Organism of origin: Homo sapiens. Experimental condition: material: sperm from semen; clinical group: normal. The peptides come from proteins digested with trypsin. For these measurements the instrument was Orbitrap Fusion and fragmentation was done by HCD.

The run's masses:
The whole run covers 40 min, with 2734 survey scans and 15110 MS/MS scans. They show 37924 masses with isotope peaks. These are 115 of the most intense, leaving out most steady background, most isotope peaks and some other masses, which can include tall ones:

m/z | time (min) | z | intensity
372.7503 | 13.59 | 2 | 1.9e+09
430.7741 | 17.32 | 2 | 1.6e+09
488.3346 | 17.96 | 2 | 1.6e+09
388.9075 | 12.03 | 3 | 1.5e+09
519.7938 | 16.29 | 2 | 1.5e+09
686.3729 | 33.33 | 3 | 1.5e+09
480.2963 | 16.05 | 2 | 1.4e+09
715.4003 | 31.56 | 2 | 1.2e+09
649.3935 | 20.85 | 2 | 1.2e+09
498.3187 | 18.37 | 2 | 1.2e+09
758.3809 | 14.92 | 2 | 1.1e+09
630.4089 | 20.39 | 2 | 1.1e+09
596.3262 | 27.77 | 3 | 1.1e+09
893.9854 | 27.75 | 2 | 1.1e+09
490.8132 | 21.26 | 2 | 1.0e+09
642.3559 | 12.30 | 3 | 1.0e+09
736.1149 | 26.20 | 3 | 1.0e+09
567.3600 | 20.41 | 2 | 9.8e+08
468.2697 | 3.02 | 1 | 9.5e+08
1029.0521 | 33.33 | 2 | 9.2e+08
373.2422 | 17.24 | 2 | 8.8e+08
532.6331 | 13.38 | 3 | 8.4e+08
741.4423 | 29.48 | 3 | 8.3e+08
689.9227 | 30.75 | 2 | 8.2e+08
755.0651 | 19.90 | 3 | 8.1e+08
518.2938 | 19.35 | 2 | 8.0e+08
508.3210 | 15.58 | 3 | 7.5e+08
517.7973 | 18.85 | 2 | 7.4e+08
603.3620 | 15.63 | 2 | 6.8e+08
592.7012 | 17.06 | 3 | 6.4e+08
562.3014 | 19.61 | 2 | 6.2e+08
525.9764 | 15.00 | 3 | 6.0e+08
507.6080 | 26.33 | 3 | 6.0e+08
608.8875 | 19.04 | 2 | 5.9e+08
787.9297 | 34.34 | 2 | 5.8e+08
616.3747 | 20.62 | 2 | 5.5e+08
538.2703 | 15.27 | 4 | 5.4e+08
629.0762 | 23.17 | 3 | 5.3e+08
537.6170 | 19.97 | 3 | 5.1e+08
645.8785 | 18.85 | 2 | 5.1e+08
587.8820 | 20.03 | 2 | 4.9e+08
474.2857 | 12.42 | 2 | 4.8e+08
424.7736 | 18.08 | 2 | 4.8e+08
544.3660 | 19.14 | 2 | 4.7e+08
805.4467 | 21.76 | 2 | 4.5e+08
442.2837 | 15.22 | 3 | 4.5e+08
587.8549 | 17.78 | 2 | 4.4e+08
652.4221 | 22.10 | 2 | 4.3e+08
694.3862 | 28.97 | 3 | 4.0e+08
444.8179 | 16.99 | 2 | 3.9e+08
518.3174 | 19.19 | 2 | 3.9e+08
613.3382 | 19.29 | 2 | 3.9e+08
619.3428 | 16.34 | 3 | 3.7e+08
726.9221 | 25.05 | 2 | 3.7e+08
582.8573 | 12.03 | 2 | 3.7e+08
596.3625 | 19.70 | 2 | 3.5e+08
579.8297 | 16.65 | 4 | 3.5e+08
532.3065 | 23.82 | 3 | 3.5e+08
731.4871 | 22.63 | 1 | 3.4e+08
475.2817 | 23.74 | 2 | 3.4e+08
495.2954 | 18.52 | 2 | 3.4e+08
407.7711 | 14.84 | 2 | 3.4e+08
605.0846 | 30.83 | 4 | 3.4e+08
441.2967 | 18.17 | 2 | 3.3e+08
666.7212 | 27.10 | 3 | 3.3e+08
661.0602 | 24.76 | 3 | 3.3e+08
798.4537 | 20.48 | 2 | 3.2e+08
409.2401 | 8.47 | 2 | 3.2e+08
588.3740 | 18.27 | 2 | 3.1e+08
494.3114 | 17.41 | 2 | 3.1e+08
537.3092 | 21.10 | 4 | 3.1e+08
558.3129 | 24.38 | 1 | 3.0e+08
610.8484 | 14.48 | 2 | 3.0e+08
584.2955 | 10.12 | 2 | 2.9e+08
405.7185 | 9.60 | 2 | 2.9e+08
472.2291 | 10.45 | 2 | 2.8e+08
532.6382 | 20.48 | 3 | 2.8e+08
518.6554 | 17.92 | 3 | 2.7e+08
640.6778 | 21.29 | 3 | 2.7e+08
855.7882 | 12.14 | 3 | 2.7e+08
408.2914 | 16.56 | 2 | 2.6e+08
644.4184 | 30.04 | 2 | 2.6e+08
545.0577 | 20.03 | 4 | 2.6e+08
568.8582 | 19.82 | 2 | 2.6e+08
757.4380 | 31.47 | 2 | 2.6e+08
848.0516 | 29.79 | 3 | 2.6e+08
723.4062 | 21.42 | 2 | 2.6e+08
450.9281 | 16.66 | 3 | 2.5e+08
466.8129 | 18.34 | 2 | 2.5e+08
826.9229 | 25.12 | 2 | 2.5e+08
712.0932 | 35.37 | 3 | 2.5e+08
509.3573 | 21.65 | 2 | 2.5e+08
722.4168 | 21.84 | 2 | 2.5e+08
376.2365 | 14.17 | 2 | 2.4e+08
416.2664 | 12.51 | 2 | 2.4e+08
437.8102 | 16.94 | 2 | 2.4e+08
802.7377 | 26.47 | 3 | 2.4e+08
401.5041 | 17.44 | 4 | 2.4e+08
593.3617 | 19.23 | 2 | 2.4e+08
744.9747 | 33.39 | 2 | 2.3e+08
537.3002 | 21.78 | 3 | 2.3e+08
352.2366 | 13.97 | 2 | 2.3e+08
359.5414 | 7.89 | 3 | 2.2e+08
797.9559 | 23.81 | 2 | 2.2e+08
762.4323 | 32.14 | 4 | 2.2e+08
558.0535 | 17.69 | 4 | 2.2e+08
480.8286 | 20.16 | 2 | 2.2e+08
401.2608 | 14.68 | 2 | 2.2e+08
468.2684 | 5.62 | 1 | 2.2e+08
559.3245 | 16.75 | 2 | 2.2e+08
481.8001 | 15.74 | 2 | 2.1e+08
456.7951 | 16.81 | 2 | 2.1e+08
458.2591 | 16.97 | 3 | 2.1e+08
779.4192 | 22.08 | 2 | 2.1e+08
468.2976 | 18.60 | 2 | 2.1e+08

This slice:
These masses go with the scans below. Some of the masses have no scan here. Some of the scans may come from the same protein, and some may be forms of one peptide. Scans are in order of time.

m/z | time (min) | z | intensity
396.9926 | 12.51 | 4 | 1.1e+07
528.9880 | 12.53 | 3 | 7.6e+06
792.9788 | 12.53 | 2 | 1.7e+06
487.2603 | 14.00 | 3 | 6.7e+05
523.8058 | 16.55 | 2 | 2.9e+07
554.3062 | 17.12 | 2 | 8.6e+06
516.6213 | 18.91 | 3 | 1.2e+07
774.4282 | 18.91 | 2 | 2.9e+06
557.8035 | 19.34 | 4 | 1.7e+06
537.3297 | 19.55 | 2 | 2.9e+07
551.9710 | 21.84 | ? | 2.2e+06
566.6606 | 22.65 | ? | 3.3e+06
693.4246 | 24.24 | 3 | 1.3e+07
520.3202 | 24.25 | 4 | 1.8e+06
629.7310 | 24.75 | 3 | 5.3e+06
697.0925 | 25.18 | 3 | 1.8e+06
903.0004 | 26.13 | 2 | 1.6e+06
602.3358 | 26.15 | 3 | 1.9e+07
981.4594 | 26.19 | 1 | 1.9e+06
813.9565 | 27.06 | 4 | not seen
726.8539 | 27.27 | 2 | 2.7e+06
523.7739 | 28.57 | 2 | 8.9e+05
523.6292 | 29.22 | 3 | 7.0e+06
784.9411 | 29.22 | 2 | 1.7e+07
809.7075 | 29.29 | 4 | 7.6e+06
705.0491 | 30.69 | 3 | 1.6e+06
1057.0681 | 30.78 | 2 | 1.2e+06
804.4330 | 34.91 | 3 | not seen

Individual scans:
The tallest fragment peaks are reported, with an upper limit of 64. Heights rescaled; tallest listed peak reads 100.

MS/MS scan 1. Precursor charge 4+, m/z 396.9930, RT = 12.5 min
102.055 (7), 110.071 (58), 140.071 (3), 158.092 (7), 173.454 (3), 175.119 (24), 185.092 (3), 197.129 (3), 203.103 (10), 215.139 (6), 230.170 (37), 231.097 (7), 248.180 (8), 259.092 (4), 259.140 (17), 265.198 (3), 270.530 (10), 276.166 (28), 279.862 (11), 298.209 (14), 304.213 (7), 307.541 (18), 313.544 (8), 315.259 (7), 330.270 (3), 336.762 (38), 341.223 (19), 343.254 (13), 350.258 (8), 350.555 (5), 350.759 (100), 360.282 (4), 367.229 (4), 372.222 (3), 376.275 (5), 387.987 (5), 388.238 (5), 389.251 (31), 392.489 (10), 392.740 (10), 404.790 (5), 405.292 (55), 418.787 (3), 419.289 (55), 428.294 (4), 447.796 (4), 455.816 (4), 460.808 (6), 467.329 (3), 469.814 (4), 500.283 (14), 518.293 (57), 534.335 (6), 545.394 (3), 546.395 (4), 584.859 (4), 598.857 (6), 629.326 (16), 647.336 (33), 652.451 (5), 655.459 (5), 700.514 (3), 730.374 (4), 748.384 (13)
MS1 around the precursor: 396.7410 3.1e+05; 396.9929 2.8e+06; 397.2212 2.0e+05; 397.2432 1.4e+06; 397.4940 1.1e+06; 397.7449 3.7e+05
First choice: (+229.16)-LK(+229.16)HTEEITR (prob. 0.99)
Source protein: Dynein regulatory complex subunit 4 (GAS8, O95995)
Fragment matches: 102.055 = immonium E, 110.071 = immonium H, 158.092 = y1-NH3, 175.119 = y1, 197.129 = internal IT-H2O, 203.103 = internal TE-CO, 215.139 = internal IT, 230.170 = whole tag, 231.097 = internal TE, 259.092 = internal EE, 259.140 = y2-NH3, 276.166 = y2, 279.862 = b3³⁺, 313.544 = b4³⁺, 315.259 = a1, 343.254 = b1, 350.759 = b2²⁺, 372.222 = y3-NH3, 389.251 = y3, 392.489 = parent-H2O⁴⁺, 392.740 = parent-NH3⁴⁺, 419.289 = b3²⁺, 460.808 = b4-H2O²⁺, 469.814 = b4²⁺, 500.283 = y4-H2O, 518.293 = y4, 534.335 = b5²⁺, 598.857 = b6²⁺, 629.326 = y5-H2O, 647.336 = y5, 700.514 = b2, 730.374 = y6-H2O, 748.384 = y6

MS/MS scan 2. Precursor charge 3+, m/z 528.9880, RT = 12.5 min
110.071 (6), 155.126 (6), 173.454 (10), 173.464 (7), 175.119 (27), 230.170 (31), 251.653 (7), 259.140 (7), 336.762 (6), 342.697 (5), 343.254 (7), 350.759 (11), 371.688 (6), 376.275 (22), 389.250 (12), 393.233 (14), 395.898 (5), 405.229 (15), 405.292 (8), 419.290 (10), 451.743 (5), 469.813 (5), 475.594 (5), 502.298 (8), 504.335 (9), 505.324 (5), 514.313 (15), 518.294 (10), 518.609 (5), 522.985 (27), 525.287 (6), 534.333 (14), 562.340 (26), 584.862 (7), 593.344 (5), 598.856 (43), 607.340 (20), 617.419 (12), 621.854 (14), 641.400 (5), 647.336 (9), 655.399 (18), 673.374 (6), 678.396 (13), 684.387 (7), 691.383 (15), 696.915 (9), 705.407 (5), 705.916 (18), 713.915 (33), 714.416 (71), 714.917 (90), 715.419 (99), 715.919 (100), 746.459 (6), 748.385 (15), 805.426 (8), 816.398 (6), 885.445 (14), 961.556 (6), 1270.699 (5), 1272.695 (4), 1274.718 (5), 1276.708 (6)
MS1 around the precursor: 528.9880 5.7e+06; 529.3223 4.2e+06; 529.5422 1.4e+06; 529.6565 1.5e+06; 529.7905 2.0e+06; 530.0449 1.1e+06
Same neutral mass as scan 1, at another charge and at about the same time. The peaks in common include that scan's b4²⁺, b5²⁺, b6²⁺, y1, y3, y4, y5 and y6.
First choice: (+229.16)-LK(+229.16)HTEEITR (prob. 0.99)
Source protein: Dynein regulatory complex subunit 4 (GAS8, O95995)
Fragment matches: 110.071 = immonium H, 175.119 = y1, 230.170 = whole tag, 259.140 = y2-NH3, 343.254 = b1, 350.759 = b2²⁺, 389.250 = y3, 419.290 = b3²⁺, 469.813 = b4²⁺, 518.294 = y4, 522.985 = parent-H2O³⁺, 534.333 = b5²⁺, 598.856 = b6²⁺, 621.854 = y8²⁺, 647.336 = y5, 655.399 = b7²⁺, 696.915 = b8-H2O²⁺, 705.916 = b8²⁺, 748.385 = y6, 885.445 = y7

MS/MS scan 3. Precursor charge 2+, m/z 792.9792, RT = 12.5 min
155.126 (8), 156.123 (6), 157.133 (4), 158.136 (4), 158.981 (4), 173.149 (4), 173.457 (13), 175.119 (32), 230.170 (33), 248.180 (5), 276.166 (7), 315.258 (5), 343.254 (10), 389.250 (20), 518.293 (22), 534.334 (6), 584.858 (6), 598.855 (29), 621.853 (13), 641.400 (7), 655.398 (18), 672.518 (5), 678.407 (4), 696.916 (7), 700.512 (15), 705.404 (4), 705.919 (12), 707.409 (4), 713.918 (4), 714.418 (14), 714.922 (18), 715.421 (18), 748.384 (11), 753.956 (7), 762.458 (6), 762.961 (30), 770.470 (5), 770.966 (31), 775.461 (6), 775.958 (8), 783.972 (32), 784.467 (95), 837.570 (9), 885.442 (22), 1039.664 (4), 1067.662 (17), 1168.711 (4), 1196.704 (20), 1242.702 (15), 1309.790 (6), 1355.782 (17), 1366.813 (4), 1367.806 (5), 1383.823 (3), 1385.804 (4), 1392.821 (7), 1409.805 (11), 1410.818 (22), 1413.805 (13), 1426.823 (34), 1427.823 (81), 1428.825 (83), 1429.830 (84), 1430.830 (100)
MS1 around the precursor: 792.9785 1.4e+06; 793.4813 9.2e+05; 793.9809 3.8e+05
Same neutral mass as scan 1, at another charge and at about the same time. Recurring here: that scan's b2, b5²⁺, b6²⁺, y1, y2, y3, y4 and y6.
First choice: (+229.16)-LK(+229.16)HTEEITR (prob. 0.99)
Source protein: Dynein regulatory complex subunit 4 (GAS8, O95995)
Fragment matches: 175.119 = y1, 230.170 = whole tag, 276.166 = y2, 315.258 = a1, 343.254 = b1, 389.250 = y3, 518.293 = y4, 534.334 = b5²⁺, 598.855 = b6²⁺, 621.853 = y8²⁺, 655.398 = b7²⁺, 672.518 = a2, 696.916 = b8-H2O²⁺, 700.512 = b2, 705.919 = b8²⁺, 748.384 = y6, 783.972 = parent-H2O²⁺, 784.467 = parent-NH3²⁺, 837.570 = b3, 885.442 = y7, 1039.664 = a5, 1067.662 = b5, 1168.711 = a6, 1196.704 = b6, 1242.702 = y8, 1309.790 = b7, 1392.821 = b8-H2O

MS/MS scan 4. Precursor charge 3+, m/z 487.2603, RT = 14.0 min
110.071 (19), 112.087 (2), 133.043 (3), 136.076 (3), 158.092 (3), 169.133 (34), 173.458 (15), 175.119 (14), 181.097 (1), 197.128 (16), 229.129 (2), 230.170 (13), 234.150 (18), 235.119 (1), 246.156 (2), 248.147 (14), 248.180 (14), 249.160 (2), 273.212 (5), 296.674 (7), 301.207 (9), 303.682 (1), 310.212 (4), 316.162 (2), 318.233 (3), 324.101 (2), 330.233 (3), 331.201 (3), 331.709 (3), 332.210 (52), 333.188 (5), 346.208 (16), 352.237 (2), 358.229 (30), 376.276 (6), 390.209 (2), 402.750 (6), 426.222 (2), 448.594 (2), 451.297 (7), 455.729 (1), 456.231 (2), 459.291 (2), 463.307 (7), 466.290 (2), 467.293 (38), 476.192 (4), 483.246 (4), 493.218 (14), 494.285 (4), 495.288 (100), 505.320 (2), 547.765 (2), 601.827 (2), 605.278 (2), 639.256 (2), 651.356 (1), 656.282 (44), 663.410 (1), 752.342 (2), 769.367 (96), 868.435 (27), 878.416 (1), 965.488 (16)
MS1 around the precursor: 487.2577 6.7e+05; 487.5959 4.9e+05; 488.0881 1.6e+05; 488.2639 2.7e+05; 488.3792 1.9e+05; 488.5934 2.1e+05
First choice: (+229.16)-AGHPVLYC(+57.02)SAR (prob. 0.99)
Source protein: Sialidase-3 (NEU3, Q9UQ49)
Fragment matches: 110.071 = immonium H, 112.087 = immonium R-NH3, 133.043 = immonium C(cam), 136.076 = immonium Y, 158.092 = y1-NH3, 169.133 = internal PV-CO, 175.119 = y1, 197.128 = internal PV, 229.129 = y2-NH3, 230.170 = whole tag, 235.119 = internal HP, 246.156 = y2, 248.147 = b3²⁺, 273.212 = a1, 296.674 = b4²⁺, 301.207 = b1, 310.212 = internal PVL, 316.162 = y3-NH3, 324.101 = internal YC(+57.02), 330.233 = a2, 333.188 = y3, 346.208 = b5²⁺, 358.229 = b2, 402.750 = b6²⁺, 467.293 = a3, 476.192 = y4-NH3, 483.246 = y8²⁺, 493.218 = y4, 495.288 = b3, 639.256 = y5-NH3, 656.282 = y5, 752.342 = y6-NH3, 769.367 = y6, 868.435 = y7, 965.488 = y8

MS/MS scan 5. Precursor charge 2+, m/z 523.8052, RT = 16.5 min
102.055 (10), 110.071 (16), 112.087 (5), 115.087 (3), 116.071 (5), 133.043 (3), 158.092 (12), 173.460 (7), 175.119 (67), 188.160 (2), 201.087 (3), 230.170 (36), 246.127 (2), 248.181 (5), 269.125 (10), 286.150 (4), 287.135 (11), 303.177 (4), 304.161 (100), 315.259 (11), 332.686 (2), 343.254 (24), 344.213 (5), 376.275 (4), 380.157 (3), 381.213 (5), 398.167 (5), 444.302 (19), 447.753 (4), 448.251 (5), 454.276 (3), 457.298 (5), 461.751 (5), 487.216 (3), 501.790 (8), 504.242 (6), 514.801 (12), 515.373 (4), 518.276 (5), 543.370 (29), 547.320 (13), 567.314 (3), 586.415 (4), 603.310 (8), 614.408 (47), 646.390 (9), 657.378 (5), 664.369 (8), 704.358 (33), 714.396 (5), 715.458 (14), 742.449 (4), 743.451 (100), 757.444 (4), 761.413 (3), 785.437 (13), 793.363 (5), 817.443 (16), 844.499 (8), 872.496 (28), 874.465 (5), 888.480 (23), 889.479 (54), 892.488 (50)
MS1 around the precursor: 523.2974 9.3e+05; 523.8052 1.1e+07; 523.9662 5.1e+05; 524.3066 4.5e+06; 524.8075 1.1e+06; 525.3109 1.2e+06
First choice: (+229.16)-LTVAEER (prob. 0.99)
Source protein: Small ribosomal subunit protein eS4, Y isoform 1 (RPS4Y1, P22090)
Fragment matches: 102.055 = immonium E, 112.087 = immonium R-NH3, 158.092 = y1-NH3, 175.119 = y1, 201.087 = internal AE, 230.170 = whole tag, 286.150 = y2-H2O, 287.135 = y2-NH3, 304.161 = y2, 315.259 = a1, 343.254 = b1, 444.302 = b2, 487.216 = y4-NH3, 504.242 = y4, 514.801 = parent-H2O²⁺, 515.373 = a3, 543.370 = b3, 586.415 = a4, 603.310 = y5, 614.408 = b4, 704.358 = y6, 715.458 = a5, 743.451 = b5, 844.499 = a6, 872.496 = b6

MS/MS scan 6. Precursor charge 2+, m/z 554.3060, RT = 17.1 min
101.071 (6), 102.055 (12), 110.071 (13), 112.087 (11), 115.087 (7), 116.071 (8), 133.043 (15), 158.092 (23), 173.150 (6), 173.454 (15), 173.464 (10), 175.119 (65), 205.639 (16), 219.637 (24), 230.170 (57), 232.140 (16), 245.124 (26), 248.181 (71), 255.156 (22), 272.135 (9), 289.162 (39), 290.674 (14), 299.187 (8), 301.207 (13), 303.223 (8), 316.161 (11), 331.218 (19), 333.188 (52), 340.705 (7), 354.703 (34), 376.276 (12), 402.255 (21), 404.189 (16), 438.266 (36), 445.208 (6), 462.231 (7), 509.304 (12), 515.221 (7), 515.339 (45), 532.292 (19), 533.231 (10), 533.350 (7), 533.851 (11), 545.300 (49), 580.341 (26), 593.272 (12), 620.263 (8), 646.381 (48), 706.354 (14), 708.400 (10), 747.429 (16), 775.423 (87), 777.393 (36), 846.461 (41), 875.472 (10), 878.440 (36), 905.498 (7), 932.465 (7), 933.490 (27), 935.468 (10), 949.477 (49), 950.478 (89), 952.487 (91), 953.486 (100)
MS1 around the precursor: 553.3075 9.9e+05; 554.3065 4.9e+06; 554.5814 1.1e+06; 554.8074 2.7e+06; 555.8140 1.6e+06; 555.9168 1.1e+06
First choice: (+229.16)-TALMEASR (prob. 0.99)
Source protein: Ankyrin repeat and EF-hand domain-containing protein 1 (ANKEF1, Q9NU02)
Fragment matches: 102.055 = immonium E, 112.087 = immonium R-NH3, 158.092 = y1-NH3, 175.119 = y1, 230.170 = whole tag, 245.124 = y2-NH3, 303.223 = a1, 316.161 = y3-NH3, 331.218 = b1, 333.188 = y3, 402.255 = b2, 445.208 = y4-NH3, 462.231 = y4, 515.339 = b3, 545.300 = parent-H2O²⁺, 593.272 = y5, 646.381 = b4, 706.354 = y6, 747.429 = a5, 775.423 = b5, 777.393 = y7, 846.461 = b6, 905.498 = a7, 933.490 = b7

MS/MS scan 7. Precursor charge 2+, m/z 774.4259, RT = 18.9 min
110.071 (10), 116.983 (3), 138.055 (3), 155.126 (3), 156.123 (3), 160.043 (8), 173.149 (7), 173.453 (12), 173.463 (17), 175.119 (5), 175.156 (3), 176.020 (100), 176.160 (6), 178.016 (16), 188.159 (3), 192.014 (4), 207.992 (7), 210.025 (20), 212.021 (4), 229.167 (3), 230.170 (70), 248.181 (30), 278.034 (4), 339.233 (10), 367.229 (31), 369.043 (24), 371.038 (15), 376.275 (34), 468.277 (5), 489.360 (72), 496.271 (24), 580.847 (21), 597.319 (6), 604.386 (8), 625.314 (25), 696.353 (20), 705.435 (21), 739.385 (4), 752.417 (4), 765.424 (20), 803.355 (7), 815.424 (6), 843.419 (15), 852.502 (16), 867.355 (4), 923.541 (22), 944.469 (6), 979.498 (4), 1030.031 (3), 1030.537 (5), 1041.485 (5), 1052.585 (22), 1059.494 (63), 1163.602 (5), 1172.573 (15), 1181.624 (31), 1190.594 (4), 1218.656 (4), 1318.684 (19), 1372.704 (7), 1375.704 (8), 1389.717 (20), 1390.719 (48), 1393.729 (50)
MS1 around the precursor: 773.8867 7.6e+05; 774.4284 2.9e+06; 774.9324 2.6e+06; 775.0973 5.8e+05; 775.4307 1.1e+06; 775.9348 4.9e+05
First choice: (+229.16)-HEEAFTDIK(+229.16) (prob. 0.99)
Source protein: Dynein regulatory complex subunit 4 (GAS8, O95995)
Fragment matches: 110.071 = immonium H, 230.170 = whole tag, 339.233 = a1, 367.229 = b1, 376.275 = y1, 468.277 = a2, 489.360 = y2, 496.271 = b2, 597.319 = a3, 604.386 = y3, 625.314 = b3, 696.353 = b4, 705.435 = y4, 765.424 = parent-H2O²⁺, 815.424 = a5, 843.419 = b5, 852.502 = y5, 923.541 = y6, 944.469 = b6, 1041.485 = b7-H2O, 1052.585 = y7, 1059.494 = b7, 1172.573 = b8, 1181.624 = y8

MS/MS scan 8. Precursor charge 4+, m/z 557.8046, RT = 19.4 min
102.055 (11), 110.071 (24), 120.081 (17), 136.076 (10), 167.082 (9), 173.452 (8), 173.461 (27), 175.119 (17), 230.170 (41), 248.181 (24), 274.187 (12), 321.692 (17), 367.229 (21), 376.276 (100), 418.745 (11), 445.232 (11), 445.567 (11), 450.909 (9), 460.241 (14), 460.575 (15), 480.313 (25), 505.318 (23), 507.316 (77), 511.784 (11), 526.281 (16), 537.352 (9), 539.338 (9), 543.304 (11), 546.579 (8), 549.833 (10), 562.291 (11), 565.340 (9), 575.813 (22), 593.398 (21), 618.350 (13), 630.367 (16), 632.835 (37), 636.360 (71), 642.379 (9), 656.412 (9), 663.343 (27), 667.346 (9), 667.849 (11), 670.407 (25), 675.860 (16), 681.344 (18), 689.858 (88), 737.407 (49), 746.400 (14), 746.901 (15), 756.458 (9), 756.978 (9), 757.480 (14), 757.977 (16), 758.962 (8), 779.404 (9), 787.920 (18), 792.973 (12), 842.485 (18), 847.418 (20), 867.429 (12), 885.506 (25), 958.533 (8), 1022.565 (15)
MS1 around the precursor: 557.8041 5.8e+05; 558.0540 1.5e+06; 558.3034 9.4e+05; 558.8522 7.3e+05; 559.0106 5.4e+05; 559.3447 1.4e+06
First choice: (+229.16)-HLLYEHQNNLTEMK(+229.16) (prob. 0.99)
Source protein: Dynein regulatory complex subunit 4 (GAS8, O95995)
Fragment matches: 102.055 = immonium E, 110.071 = immonium H, 136.076 = immonium Y, 230.170 = whole tag, 367.229 = b1, 376.276 = y1, 460.241 = b9³⁺, 460.575 = b9³⁺ isotope, 480.313 = b2, 507.316 = y2, 511.784 = b6²⁺, 575.813 = b7²⁺, 593.398 = b3, 618.350 = y3-H2O, 632.835 = b8²⁺, 636.360 = y3, 663.343 = y9-H2O²⁺, 681.344 = b9-NH3²⁺, 689.858 = b9²⁺, 737.407 = y4, 746.400 = b10²⁺, 746.901 = b10²⁺ isotope, 756.458 = b4, 787.920 = b11-H2O²⁺, 885.506 = b5, 1022.565 = b6

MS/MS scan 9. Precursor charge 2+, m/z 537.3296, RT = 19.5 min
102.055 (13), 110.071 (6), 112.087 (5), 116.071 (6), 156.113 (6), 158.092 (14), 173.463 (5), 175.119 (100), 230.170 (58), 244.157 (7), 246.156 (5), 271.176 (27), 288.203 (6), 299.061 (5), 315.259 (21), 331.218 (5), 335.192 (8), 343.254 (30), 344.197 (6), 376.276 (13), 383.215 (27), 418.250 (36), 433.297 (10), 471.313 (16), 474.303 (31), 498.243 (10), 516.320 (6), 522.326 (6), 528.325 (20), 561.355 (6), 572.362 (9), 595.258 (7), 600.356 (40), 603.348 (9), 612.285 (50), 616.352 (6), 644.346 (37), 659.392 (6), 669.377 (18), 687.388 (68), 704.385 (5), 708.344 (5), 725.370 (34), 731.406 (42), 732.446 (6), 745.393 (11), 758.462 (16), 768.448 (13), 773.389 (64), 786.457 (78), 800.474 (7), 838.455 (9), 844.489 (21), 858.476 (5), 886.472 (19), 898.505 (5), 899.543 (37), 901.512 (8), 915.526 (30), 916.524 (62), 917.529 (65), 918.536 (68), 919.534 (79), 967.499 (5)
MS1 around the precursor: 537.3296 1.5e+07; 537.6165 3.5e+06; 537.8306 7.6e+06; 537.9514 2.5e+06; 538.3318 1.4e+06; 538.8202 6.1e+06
First choice: (+229.16)-IQESVLR (prob. 0.99)
Source protein: Dynein regulatory complex subunit 4 (GAS8, O95995)
Fragment matches: 102.055 = immonium E, 112.087 = immonium R-NH3, 158.092 = y1-NH3, 175.119 = y1, 230.170 = whole tag, 271.176 = y2-NH3, 288.203 = y2, 315.259 = a1, 343.254 = b1, 471.313 = b2, 474.303 = y4, 528.325 = parent-H2O²⁺, 572.362 = a3, 600.356 = b3, 603.348 = y5, 659.392 = a4, 669.377 = b4-H2O, 687.388 = b4, 731.406 = y6, 758.462 = a5, 768.448 = b5-H2O, 786.457 = b5, 899.543 = b6
Probable second peptide in the scan: (+229.16)-TSPEELLNDHAR, charge 3, m/z 537.62; its peaks: 246.156 = y2, 383.215 = y3, 418.250 = b2, 498.243 = y4, 612.285 = y5, 644.346 = b4, 725.370 = y6, 773.389 = b5, 838.455 = y7, 886.472 = b6, 967.499 = y8

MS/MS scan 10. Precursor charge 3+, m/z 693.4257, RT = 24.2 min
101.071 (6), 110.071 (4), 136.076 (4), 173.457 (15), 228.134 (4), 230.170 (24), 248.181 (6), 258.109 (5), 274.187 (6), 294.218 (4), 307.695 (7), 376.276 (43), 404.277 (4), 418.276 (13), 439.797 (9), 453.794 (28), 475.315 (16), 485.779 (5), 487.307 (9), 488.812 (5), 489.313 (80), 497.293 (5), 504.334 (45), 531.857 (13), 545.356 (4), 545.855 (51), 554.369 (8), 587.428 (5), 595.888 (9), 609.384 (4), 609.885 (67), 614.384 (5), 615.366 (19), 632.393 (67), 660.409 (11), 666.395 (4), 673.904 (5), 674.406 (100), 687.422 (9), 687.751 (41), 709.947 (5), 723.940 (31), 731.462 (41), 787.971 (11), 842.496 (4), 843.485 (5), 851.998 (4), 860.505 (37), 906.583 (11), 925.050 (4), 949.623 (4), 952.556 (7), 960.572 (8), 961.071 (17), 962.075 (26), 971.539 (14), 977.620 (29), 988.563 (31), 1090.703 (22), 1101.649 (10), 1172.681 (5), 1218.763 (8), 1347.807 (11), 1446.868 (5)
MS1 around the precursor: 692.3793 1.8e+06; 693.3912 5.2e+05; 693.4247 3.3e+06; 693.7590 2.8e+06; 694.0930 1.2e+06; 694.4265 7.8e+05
First choice: (+229.16)-K(+229.16)FTAAIQEVQQK(+229.16) (prob. 0.99)
Source protein: Dynein regulatory complex subunit 4 (GAS8, O95995)
Fragment matches: 101.071 = immonium Q, 228.134 = internal VQ, 230.170 = whole tag, 258.109 = internal QE, 294.218 = b1²⁺, 376.276 = y1, 418.276 = b3²⁺, 453.794 = b4²⁺, 485.779 = y6-H2O²⁺, 487.307 = y2-NH3, 489.313 = b5²⁺, 504.334 = y2, 545.855 = b6²⁺, 587.428 = b1, 609.885 = b7²⁺, 614.384 = y3-H2O, 615.366 = y3-NH3, 632.393 = y3, 674.406 = b8²⁺, 687.422 = parent-H2O³⁺, 687.751 = parent-NH3³⁺, 723.940 = b9²⁺, 731.462 = y4, 787.971 = b10²⁺, 842.496 = y5-H2O, 843.485 = y5-NH3, 851.998 = b11²⁺, 860.505 = y5, 906.583 = b4, 949.623 = a5, 971.539 = y6-NH3, 977.620 = b5, 988.563 = y6, 1090.703 = b6, 1101.649 = y7, 1172.681 = y8, 1218.763 = b7, 1347.807 = b8, 1446.868 = b9

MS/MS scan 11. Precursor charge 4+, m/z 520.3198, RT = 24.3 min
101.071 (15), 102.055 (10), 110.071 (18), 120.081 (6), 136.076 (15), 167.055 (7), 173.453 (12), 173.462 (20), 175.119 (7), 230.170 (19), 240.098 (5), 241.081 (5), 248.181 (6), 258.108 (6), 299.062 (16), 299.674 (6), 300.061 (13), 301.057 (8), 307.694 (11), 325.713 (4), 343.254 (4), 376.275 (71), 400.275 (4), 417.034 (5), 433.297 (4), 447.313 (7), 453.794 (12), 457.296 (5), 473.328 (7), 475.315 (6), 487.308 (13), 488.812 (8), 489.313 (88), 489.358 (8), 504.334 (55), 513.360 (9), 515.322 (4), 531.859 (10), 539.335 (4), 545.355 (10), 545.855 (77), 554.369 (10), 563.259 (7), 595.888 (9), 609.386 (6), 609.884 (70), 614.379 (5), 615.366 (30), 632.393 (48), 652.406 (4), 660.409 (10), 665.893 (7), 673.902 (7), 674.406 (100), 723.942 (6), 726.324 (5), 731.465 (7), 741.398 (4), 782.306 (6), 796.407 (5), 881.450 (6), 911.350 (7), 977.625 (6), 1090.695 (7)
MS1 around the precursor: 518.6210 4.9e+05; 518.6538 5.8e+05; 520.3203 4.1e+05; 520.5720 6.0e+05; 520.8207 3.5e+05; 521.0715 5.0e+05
The same neutral mass as scan 10, at another charge and at about the same time. The peaks in common include scan 10's b6²⁺, b7²⁺, b8²⁺, b9²⁺, y1, y2, y3 and y4.
First choice: (+229.16)-K(+229.16)FTAAIQEVQQK(+229.16) (prob. 0.99)
Source protein: Dynein regulatory complex subunit 4 (GAS8, O95995)
Fragment matches: 101.071 = immonium Q, 102.055 = immonium E, 120.081 = immonium F, 230.170 = whole tag, 240.098 = internal QE-H2O, 258.108 = internal QE, 376.275 = y1, 453.794 = b4²⁺, 487.308 = y2-NH3, 489.313 = b5²⁺, 504.334 = y2, 545.855 = b6²⁺, 609.884 = b7²⁺, 614.379 = y3-H2O, 615.366 = y3-NH3, 632.393 = y3, 665.893 = b8-NH3²⁺, 674.406 = b8²⁺, 723.942 = b9²⁺, 731.465 = y4, 977.625 = b5, 1090.695 = b6

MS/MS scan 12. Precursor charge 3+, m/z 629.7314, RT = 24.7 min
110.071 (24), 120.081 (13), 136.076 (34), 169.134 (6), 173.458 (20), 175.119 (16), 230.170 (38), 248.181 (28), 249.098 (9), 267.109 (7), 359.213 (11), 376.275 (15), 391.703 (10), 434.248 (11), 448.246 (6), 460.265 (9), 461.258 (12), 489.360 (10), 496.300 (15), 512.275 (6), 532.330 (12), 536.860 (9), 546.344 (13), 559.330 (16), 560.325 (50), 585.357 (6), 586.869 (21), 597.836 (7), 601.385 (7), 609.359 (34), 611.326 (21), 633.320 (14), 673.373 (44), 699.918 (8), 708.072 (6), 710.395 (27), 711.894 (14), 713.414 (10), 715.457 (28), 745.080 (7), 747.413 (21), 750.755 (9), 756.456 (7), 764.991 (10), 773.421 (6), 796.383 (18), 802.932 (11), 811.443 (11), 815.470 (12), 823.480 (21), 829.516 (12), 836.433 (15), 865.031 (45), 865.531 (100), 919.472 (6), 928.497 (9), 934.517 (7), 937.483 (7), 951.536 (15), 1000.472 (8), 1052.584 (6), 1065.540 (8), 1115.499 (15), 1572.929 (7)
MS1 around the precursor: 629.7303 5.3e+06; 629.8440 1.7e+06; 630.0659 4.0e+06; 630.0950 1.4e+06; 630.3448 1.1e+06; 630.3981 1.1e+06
First choice: (+229.16)-ELTLEK(+229.16)PELK(+229.16) (prob. 0.90)
Source protein: Spectrin beta chain, non-erythrocytic 2 (SPTBN2, O15020)
Fragment matches: 230.170 = whole tag, 359.213 = b1, 376.275 = y1, 489.360 = y2, 536.860 = y5²⁺, 586.869 = b6²⁺, 601.385 = y6²⁺, 699.918 = b8²⁺, 715.457 = y4, 756.456 = b9²⁺, 764.991 = y9²⁺, 815.470 = b5

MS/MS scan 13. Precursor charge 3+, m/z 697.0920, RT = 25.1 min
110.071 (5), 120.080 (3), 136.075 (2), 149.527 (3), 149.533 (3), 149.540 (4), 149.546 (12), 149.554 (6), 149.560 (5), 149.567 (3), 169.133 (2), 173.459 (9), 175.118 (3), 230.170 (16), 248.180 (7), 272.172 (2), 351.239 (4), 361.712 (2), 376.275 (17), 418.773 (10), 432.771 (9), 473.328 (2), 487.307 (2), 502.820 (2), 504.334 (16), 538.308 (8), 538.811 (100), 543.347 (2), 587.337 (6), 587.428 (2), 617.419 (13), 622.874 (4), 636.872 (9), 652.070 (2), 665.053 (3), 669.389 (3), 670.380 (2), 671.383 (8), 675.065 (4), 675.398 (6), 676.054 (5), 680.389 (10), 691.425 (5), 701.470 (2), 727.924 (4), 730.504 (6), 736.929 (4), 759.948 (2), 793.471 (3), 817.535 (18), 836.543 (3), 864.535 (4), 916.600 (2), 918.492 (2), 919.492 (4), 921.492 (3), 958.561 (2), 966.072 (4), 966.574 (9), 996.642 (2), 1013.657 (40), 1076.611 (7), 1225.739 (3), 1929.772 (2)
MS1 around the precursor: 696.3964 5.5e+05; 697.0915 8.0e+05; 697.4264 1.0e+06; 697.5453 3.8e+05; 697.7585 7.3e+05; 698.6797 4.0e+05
First choice: (+229.16)-K(+229.16)NYPDPVSIIQK(+229.16) (prob. 0.99)
Source protein: Isoleucine--tRNA ligase, cytoplasmic (IARS1, P41252)
Fragment matches: 136.075 = immonium Y, 230.170 = whole tag, 351.239 = b2²⁺, 376.275 = y1, 432.771 = b3²⁺, 487.307 = y2-NH3, 504.334 = y2, 538.811 = b5²⁺, 587.337 = b6²⁺, 587.428 = b1, 617.419 = y3, 636.872 = b7²⁺, 671.383 = b8-H2O²⁺, 680.389 = b8²⁺, 701.470 = b2, 727.924 = b9-H2O²⁺, 730.504 = y4, 736.929 = b9²⁺, 793.471 = b10²⁺, 817.535 = y5, 836.543 = a3, 864.535 = b3, 916.600 = y6, 1013.657 = y7, 1076.611 = b5, 1225.739 = y9

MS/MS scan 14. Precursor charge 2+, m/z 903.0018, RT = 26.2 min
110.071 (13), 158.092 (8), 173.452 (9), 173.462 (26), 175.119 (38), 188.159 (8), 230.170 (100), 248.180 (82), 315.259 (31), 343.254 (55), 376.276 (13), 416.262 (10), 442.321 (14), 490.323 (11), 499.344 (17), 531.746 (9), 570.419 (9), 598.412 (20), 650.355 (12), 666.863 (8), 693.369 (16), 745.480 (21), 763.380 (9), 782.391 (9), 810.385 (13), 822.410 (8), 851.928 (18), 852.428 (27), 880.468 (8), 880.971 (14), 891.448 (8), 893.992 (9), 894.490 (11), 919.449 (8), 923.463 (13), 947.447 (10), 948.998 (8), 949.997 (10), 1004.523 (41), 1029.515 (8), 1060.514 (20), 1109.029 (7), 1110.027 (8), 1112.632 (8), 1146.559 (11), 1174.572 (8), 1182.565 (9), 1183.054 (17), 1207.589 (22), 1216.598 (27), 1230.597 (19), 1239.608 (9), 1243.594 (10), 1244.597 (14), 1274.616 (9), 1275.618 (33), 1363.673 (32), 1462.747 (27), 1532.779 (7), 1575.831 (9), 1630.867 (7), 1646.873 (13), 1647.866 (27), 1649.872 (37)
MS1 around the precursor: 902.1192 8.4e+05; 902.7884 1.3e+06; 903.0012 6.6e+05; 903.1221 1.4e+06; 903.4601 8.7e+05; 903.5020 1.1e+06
First choice: (+229.16)-LVGVFHTEYGALNR (prob. 0.99)
Source protein: Protein NipSnap homolog 3A (NIPSNAP3A, Q9UFN0)
Fragment matches: 110.071 = immonium H, 158.092 = y1-NH3, 175.119 = y1, 230.170 = whole tag, 315.259 = a1, 343.254 = b1, 442.321 = b2, 499.344 = b3, 570.419 = a4, 598.412 = b4, 666.863 = b10²⁺, 693.369 = y6, 745.480 = b5, 822.410 = y7, 893.992 = parent-H2O²⁺, 894.490 = parent-NH3²⁺, 923.463 = y8, 1060.514 = y9, 1112.632 = b8, 1207.589 = y10, 1363.673 = y12, 1462.747 = y13, 1630.867 = b13

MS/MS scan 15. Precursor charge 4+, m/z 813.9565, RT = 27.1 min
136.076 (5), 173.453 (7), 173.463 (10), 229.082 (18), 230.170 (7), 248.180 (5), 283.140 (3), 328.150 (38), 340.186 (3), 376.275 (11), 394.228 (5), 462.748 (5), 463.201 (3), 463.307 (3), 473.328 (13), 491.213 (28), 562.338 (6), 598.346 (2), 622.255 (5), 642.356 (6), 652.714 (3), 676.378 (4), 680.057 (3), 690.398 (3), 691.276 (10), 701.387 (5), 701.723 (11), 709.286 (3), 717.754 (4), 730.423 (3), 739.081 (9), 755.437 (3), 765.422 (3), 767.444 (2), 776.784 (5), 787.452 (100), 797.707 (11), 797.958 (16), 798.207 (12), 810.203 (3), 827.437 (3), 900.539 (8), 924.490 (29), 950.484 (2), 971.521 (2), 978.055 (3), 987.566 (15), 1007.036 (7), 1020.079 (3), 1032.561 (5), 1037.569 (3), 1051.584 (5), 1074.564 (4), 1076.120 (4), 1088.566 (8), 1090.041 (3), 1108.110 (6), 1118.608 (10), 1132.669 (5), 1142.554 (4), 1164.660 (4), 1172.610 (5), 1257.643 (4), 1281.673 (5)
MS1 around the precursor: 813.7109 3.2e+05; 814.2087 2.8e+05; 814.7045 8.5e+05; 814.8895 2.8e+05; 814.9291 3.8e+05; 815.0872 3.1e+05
First choice: (+229.16)-K(+229.16)VQQELSRPGMLEM(+15.99)LLPGQPEAVAR with an M+1 precursor (prob. 0.50) / (+229.16)-K(+229.16)VQQELSRPGM(+15.99)LEMLLPGQPEAVAR with an M+1 precursor (prob. 0.05) / anything else (prob. 0.45)
The fragments leave the site open.
Source protein: Glutathione synthetase (GSS, P48637), if the peptide is right
Fragment matches (first sequence): 230.170 = whole tag, 462.748 = y9²⁺, 642.356 = y6, 701.387 = b14³⁺, 701.723 = b14³⁺ isotope, 739.081 = b15³⁺, 776.784 = b16³⁺, 797.707 = parent-CH4SO⁴⁺, 797.958 = parent-CH4SO⁴⁺ isotope, 798.207 = parent-CH4SO⁴⁺ 2nd isotope, 827.437 = y8, 924.490 = y9, 978.055 = b13²⁺, 1037.569 = y10, 1051.584 = b14²⁺, 1108.110 = b15²⁺, 1164.660 = b16²⁺

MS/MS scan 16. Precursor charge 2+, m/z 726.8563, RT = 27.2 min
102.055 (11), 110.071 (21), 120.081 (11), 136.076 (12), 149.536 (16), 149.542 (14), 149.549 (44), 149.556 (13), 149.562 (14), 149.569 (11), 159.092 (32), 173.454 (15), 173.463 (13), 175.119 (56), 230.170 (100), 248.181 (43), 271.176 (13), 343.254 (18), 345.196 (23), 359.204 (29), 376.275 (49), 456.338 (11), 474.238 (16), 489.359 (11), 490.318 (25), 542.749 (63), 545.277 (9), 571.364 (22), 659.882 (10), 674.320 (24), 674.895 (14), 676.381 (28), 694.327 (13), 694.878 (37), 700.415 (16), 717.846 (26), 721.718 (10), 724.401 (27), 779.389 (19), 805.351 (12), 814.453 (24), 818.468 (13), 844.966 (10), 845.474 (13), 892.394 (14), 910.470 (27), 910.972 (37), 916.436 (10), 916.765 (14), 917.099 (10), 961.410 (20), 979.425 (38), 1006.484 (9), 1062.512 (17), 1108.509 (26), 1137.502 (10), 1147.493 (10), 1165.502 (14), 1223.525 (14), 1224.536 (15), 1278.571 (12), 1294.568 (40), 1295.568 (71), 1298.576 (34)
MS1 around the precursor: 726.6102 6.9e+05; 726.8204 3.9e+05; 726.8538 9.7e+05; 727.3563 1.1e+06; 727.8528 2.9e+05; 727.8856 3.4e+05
First choice: (+229.16)-DEAEMSSWLR (prob. 0.99)
Source protein: Spectrin beta chain, non-erythrocytic 2 (SPTBN2, O15020)
Fragment matches: 102.055 = immonium E, 159.092 = immonium W, 175.119 = y1, 230.170 = whole tag, 271.176 = y2-NH3, 345.196 = b1, 474.238 = b2, 545.277 = b3, 674.320 = b4, 717.846 = parent-H2O²⁺, 779.389 = y6, 805.351 = b5, 892.394 = b6, 961.410 = b7-H2O, 979.425 = b7, 1108.509 = y9, 1137.502 = a8, 1147.493 = b8-H2O, 1165.502 = b8, 1278.571 = b9

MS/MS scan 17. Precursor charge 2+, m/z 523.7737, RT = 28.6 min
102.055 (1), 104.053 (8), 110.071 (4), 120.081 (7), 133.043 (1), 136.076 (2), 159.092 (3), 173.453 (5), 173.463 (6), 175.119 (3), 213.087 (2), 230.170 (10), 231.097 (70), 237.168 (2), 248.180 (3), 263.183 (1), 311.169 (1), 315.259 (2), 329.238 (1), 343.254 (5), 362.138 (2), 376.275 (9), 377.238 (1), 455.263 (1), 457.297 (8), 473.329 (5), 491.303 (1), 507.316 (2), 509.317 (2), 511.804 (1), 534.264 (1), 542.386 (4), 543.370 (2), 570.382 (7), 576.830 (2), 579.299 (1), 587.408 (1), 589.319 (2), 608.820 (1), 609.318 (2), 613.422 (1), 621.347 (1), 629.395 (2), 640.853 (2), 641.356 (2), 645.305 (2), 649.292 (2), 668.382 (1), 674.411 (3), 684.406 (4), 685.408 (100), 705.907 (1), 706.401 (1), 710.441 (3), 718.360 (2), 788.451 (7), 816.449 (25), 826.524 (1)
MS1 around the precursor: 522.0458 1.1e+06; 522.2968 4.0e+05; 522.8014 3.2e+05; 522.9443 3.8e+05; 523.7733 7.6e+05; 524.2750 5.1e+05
First choice: (+229.16)-LNIDMPD (prob. 0.80) / anything else (prob. 0.20)
Source protein: Transmembrane protein 185B (TMEM185B, Q9H7F4), if the peptide is right
Fragment matches: 104.053 = immonium M, 213.087 = y2-H2O, 230.170 = whole tag, 231.097 = y2, 315.259 = a1, 343.254 = b1, 362.138 = y3, 457.297 = b2, 542.386 = a3, 570.382 = b3, 668.382 = b4-NH3, 685.408 = b4, 788.451 = a5, 816.449 = b5

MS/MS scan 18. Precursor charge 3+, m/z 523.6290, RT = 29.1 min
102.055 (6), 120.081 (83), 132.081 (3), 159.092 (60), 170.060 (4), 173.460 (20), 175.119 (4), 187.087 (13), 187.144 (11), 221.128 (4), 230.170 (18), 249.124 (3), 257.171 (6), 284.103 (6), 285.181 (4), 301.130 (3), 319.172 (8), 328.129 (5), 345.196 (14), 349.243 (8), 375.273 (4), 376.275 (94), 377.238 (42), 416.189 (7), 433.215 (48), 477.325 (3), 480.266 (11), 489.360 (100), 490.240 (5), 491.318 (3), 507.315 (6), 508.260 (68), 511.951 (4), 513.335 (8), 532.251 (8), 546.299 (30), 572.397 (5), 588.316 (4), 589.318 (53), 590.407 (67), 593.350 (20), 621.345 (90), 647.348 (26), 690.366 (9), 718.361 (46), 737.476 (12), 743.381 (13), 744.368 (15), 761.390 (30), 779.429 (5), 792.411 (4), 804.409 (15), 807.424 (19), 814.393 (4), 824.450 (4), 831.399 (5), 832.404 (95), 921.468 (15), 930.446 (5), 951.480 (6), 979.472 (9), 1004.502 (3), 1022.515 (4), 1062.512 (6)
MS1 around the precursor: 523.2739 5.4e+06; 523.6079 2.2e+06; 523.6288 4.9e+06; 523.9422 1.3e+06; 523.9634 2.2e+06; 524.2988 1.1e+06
First choice: (+229.16)-FPDENFTLK(+229.16) (prob. 0.99)
Source protein: Peptidyl-prolyl cis-trans isomerase F, mitochondrial (PPIF, P30405)
Fragment matches: 102.055 = immonium E, 120.081 = immonium F, 221.128 = internal FT-CO, 230.170 = whole tag, 249.124 = internal FT, 349.243 = a1, 376.275 = y1, 377.238 = b1, 489.360 = y2, 572.397 = y3-H2O, 588.316 = y8-NH3²⁺, 589.318 = b3, 590.407 = y3, 690.366 = a4, 718.361 = b4, 737.476 = y4, 804.409 = a5, 814.393 = b5-H2O, 832.404 = b5, 951.480 = a6, 979.472 = b6, 1062.512 = b7-H2O
Probable second peptide in the scan: (+229.16)-DYIWNTLNSGR, charge 3, m/z 523.27; its peaks: 175.119 = y1, 319.172 = y3, 433.215 = y4, 508.260 = b2, 546.299 = y5, 621.345 = b3, 647.348 = y6, 761.390 = y7, 807.424 = b4, 921.468 = b5, 1022.515 = b6

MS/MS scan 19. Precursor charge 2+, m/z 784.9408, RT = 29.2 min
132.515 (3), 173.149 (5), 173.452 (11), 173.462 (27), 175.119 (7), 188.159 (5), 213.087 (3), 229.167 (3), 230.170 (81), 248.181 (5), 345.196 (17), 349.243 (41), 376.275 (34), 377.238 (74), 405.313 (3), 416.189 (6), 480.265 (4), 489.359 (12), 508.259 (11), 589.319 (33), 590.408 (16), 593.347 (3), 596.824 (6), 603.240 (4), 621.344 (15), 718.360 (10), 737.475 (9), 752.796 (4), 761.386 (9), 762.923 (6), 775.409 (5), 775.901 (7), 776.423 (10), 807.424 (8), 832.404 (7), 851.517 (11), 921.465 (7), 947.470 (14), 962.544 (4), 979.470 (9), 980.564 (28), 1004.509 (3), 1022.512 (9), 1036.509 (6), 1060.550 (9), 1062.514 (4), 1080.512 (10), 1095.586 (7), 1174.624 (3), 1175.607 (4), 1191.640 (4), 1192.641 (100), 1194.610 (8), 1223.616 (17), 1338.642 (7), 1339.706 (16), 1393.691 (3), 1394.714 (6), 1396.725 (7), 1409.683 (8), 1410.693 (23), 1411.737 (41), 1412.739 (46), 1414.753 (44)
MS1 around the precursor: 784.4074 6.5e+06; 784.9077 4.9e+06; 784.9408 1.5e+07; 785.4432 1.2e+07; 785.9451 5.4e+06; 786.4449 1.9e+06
Same neutral mass as scan 18, in a different charge state and at about the same time. Recurring here: scan 18's b3, b4, b5, b6, y1, y2, y3 and y4.
First choice: (+229.16)-FPDENFTLK(+229.16) (prob. 0.99)
Source protein: Peptidyl-prolyl cis-trans isomerase F, mitochondrial (PPIF, P30405)
Fragment matches: 213.087 = internal PD, 230.170 = whole tag, 349.243 = a1, 376.275 = y1, 377.238 = b1, 489.359 = y2, 589.319 = b3, 590.408 = y3, 596.824 = y8²⁺, 603.240 = internal PDENF, 718.360 = b4, 737.475 = y4, 776.423 = parent-NH3²⁺, 832.404 = b5, 851.517 = y5, 962.544 = y6-H2O, 979.470 = b6, 980.564 = y6, 1062.514 = b7-H2O, 1080.512 = b7, 1095.586 = y7, 1174.624 = y8-H2O, 1192.641 = y8
Probable second peptide in the scan: (+229.16)-DYIWNTLNSGR, charge 2, m/z 784.41; its peaks: 175.119 = y1, 508.259 = b2, 621.344 = b3, 761.386 = y7, 807.424 = b4, 921.465 = b5, 947.470 = y8, 1022.512 = b6, 1060.550 = y9, 1223.616 = y10, 1393.691 = b10

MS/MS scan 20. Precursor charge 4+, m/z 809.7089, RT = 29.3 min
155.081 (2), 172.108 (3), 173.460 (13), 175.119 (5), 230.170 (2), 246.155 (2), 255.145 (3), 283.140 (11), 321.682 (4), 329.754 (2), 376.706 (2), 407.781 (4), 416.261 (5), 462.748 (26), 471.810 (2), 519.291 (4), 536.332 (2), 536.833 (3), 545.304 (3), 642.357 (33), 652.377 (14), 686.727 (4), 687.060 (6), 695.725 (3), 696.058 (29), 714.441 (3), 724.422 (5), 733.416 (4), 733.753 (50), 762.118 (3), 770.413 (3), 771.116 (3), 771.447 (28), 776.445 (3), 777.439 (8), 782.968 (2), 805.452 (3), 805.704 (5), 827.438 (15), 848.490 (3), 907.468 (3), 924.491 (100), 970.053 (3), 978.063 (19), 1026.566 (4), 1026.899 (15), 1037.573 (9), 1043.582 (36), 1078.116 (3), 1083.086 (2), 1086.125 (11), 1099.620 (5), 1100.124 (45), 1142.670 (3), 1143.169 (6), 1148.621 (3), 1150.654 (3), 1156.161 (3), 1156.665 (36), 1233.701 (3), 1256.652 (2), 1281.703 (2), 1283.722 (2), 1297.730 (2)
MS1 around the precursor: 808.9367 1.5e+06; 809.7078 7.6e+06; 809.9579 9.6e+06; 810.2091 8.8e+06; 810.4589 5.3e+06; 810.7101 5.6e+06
First choice: (+229.16)-K(+229.16)VQQELSRPGMLEMLLPGQPEAVAR (prob. 0.99)
Source protein: Glutathione synthetase (GSS, P48637)
Fragment matches: 155.081 = internal PG, 175.119 = y1, 230.170 = whole tag, 246.155 = y2, 283.140 = internal PGQ, 321.682 = y6²⁺, 376.706 = y7-H2O²⁺, 407.781 = b3²⁺, 416.261 = y4, 462.748 = y9²⁺, 471.810 = b4²⁺, 519.291 = y10²⁺, 536.332 = b5²⁺, 536.833 = b5²⁺ isotope, 545.304 = y5, 642.357 = y6, 652.377 = b13³⁺, 696.058 = b14³⁺, 714.441 = b8²⁺, 733.753 = b15³⁺, 770.413 = y7, 771.447 = b16³⁺, 782.968 = b10-NH3²⁺, 805.452 = parent-NH3⁴⁺, 805.704 = parent-NH3⁴⁺ isotope, 827.438 = y8, 848.490 = b11-NH3²⁺, 907.468 = y9-NH3, 924.491 = y9, 978.063 = b13²⁺, 1037.573 = y10, 1043.582 = b14²⁺, 1083.086 = y20²⁺, 1100.124 = b15²⁺, 1150.654 = y11, 1156.665 = b16²⁺, 1233.701 = b18²⁺, 1281.703 = y12, 1297.730 = b19²⁺

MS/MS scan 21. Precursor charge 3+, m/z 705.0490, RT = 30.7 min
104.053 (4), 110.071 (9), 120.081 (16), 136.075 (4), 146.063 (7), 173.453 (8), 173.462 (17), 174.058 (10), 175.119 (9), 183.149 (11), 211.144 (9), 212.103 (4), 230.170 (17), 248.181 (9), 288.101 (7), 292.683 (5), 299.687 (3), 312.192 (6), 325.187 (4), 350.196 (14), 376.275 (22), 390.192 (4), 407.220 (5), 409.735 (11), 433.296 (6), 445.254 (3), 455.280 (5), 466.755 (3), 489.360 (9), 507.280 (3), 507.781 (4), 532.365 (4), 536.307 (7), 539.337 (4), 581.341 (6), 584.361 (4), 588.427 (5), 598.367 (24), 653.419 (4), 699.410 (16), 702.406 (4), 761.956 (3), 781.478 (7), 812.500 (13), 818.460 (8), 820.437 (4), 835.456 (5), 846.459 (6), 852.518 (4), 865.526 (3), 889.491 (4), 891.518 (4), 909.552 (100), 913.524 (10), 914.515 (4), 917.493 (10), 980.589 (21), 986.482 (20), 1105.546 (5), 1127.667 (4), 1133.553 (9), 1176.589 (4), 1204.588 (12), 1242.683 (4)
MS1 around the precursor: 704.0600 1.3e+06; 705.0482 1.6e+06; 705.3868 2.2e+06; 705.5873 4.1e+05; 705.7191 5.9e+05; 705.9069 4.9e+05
First choice: (+42.01)-MNPEK(+229.16)DFAPLTPNIVR (prob. 0.99)
Source protein: Protein VAC14 homolog (VAC14, Q08AM6)
Fragment matches: 104.053 = immonium M, 120.081 = immonium F, 146.063 = a1, 174.058 = b1, 175.119 = y1, 183.149 = internal PL-CO, 211.144 = internal PL, 212.103 = internal NP, 230.170 = whole tag, 288.101 = b2, 299.687 = y5²⁺, 312.192 = internal PLT, 325.187 = internal PNI, 455.280 = y8²⁺, 581.341 = y5-NH3, 584.361 = internal PEK(+229.16), 598.367 = y5, 699.410 = y6, 812.500 = y7, 846.459 = internal PEK(+229.16)DF, 909.552 = y8, 913.524 = y14²⁺, 917.493 = internal PEK(+229.16)DFA, 980.589 = y9, 986.482 = b6, 1127.667 = y10, 1133.553 = b7, 1176.589 = a8, 1204.588 = b8, 1242.683 = y11

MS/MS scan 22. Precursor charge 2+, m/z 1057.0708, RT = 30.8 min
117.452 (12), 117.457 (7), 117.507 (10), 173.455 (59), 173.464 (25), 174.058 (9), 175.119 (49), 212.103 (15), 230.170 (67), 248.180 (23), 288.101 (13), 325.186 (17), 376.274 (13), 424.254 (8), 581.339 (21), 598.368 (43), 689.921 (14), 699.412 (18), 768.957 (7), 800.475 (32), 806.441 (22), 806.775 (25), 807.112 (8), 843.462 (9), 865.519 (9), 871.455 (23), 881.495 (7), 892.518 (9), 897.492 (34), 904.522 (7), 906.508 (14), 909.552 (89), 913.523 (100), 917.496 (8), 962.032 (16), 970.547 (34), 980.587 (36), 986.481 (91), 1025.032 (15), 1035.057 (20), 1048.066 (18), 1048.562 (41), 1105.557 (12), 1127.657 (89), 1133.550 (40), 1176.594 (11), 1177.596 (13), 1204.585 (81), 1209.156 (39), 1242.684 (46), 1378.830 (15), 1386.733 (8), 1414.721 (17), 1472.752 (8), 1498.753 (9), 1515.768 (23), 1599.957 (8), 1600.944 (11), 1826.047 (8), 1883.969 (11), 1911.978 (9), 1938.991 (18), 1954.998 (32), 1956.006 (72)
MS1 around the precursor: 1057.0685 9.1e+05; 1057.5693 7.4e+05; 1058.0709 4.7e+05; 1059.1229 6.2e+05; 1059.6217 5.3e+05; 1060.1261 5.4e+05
Same neutral mass as scan 21, in a different charge state and at about the same time. The peaks in common include scan 21's y1, y5, y6, y8, y9, y10, y11 and y14²⁺.
First choice: (+42.01)-MNPEK(+229.16)DFAPLTPNIVR (prob. 0.99)
Source protein: Protein VAC14 homolog (VAC14, Q08AM6)
Fragment matches: 174.058 = b1, 175.119 = y1, 212.103 = internal NP, 230.170 = whole tag, 288.101 = b2, 325.186 = internal PNI, 424.254 = internal PNIV, 581.339 = y5-NH3, 598.368 = y5, 699.412 = y6, 800.475 = y12²⁺, 843.462 = a5, 871.455 = b5, 892.518 = y8-NH3, 904.522 = y14-H2O²⁺, 909.552 = y8, 913.523 = y14²⁺, 917.496 = internal PEK(+229.16)DFA, 962.032 = y15-NH3²⁺, 970.547 = y15²⁺, 980.587 = y9, 986.481 = b6, 1048.066 = parent-H2O²⁺, 1048.562 = parent-NH3²⁺, 1105.557 = a7, 1127.657 = y10, 1133.550 = b7, 1176.594 = a8, 1177.596 = a8 isotope, 1204.585 = b8, 1242.684 = y11, 1386.733 = a10, 1414.721 = b10, 1498.753 = b11-NH3, 1515.768 = b11, 1826.047 = y14

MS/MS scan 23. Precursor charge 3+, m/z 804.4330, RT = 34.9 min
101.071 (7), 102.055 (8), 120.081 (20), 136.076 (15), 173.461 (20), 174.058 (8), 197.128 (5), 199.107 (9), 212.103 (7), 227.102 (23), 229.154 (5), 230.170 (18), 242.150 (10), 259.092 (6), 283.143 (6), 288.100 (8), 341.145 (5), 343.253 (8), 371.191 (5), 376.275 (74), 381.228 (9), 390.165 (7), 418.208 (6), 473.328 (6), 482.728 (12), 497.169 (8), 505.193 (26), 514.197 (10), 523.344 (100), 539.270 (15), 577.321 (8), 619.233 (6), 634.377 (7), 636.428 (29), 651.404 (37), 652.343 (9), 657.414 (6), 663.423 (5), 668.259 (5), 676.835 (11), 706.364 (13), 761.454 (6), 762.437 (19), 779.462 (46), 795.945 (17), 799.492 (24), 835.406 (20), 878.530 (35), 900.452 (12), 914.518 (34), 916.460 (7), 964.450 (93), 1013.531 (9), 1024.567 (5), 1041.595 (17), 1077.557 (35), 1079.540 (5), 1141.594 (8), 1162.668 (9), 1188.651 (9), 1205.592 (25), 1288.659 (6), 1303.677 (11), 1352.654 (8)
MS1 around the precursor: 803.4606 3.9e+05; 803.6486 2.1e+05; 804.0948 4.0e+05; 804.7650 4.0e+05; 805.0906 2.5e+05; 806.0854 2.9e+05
First choice: unidentified

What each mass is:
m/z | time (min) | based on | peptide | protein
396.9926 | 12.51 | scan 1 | (+229.16)-LK(+229.16)HTEEITR | GAS8
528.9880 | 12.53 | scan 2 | (+229.16)-LK(+229.16)HTEEITR | GAS8
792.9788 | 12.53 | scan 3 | (+229.16)-LK(+229.16)HTEEITR | GAS8
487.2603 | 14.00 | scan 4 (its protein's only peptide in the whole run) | (+229.16)-AGHPVLYC(+57.02)SAR | NEU3 (rests on one peptide)
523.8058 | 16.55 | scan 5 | (+229.16)-LTVAEER | RPS4Y1
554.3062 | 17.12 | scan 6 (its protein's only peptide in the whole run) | (+229.16)-TALMEASR | ANKEF1 (rests on one peptide)
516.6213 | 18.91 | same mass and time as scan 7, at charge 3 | (+229.16)-HEEAFTDIK(+229.16) | GAS8
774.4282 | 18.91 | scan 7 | (+229.16)-HEEAFTDIK(+229.16) | GAS8
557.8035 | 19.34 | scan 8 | (+229.16)-HLLYEHQNNLTEMK(+229.16) | GAS8
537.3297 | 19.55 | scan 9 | (+229.16)-IQESVLR | GAS8
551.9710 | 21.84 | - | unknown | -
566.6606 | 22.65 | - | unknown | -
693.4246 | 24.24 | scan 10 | (+229.16)-K(+229.16)FTAAIQEVQQK(+229.16) | GAS8
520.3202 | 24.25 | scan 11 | (+229.16)-K(+229.16)FTAAIQEVQQK(+229.16) | GAS8
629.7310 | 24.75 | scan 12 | (+229.16)-ELTLEK(+229.16)PELK(+229.16) | SPTBN2
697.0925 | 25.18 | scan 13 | (+229.16)-K(+229.16)NYPDPVSIIQK(+229.16) | IARS1
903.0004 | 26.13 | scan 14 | (+229.16)-LVGVFHTEYGALNR | NIPSNAP3A
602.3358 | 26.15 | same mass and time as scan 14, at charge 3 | (+229.16)-LVGVFHTEYGALNR | NIPSNAP3A
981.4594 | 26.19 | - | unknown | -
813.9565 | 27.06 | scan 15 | (+229.16)-K(+229.16)VQQELSRPGMLEM(+15.99)LLPGQPEAVAR with an M+1 precursor (uncertain) | GSS, if the peptide is right
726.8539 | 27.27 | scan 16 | (+229.16)-DEAEMSSWLR | SPTBN2
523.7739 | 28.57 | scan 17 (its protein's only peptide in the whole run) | (+229.16)-LNIDMPD (uncertain) | TMEM185B, if the peptide is right (rests on one peptide)
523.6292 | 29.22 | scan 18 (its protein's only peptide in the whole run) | (+229.16)-FPDENFTLK(+229.16) | PPIF (rests on one peptide)
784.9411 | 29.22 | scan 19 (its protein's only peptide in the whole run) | (+229.16)-FPDENFTLK(+229.16) | PPIF (rests on one peptide)
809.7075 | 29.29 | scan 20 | (+229.16)-K(+229.16)VQQELSRPGMLEMLLPGQPEAVAR | GSS
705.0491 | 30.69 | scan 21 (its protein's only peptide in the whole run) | (+42.01)-MNPEK(+229.16)DFAPLTPNIVR | VAC14 (rests on one peptide)
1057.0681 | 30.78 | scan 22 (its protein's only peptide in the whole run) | (+42.01)-MNPEK(+229.16)DFAPLTPNIVR | VAC14 (rests on one peptide)
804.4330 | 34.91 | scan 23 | unknown | -

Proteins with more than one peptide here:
- Scans 1, 2, 3, 7, 8, 9, 10 and 11: 5 peptides of Dynein regulatory complex subunit 4 (GAS8, O95995). These scans cover residues 104-117, 133-139, 165-173, 226-234 and 348-359 of its 478 residues.
- Scans 12 and 16: 2 peptides of Spectrin beta chain, non-erythrocytic 2 (SPTBN2, O15020). These scans cover residues 1342-1351 and 2312-2321 of its 2390 residues.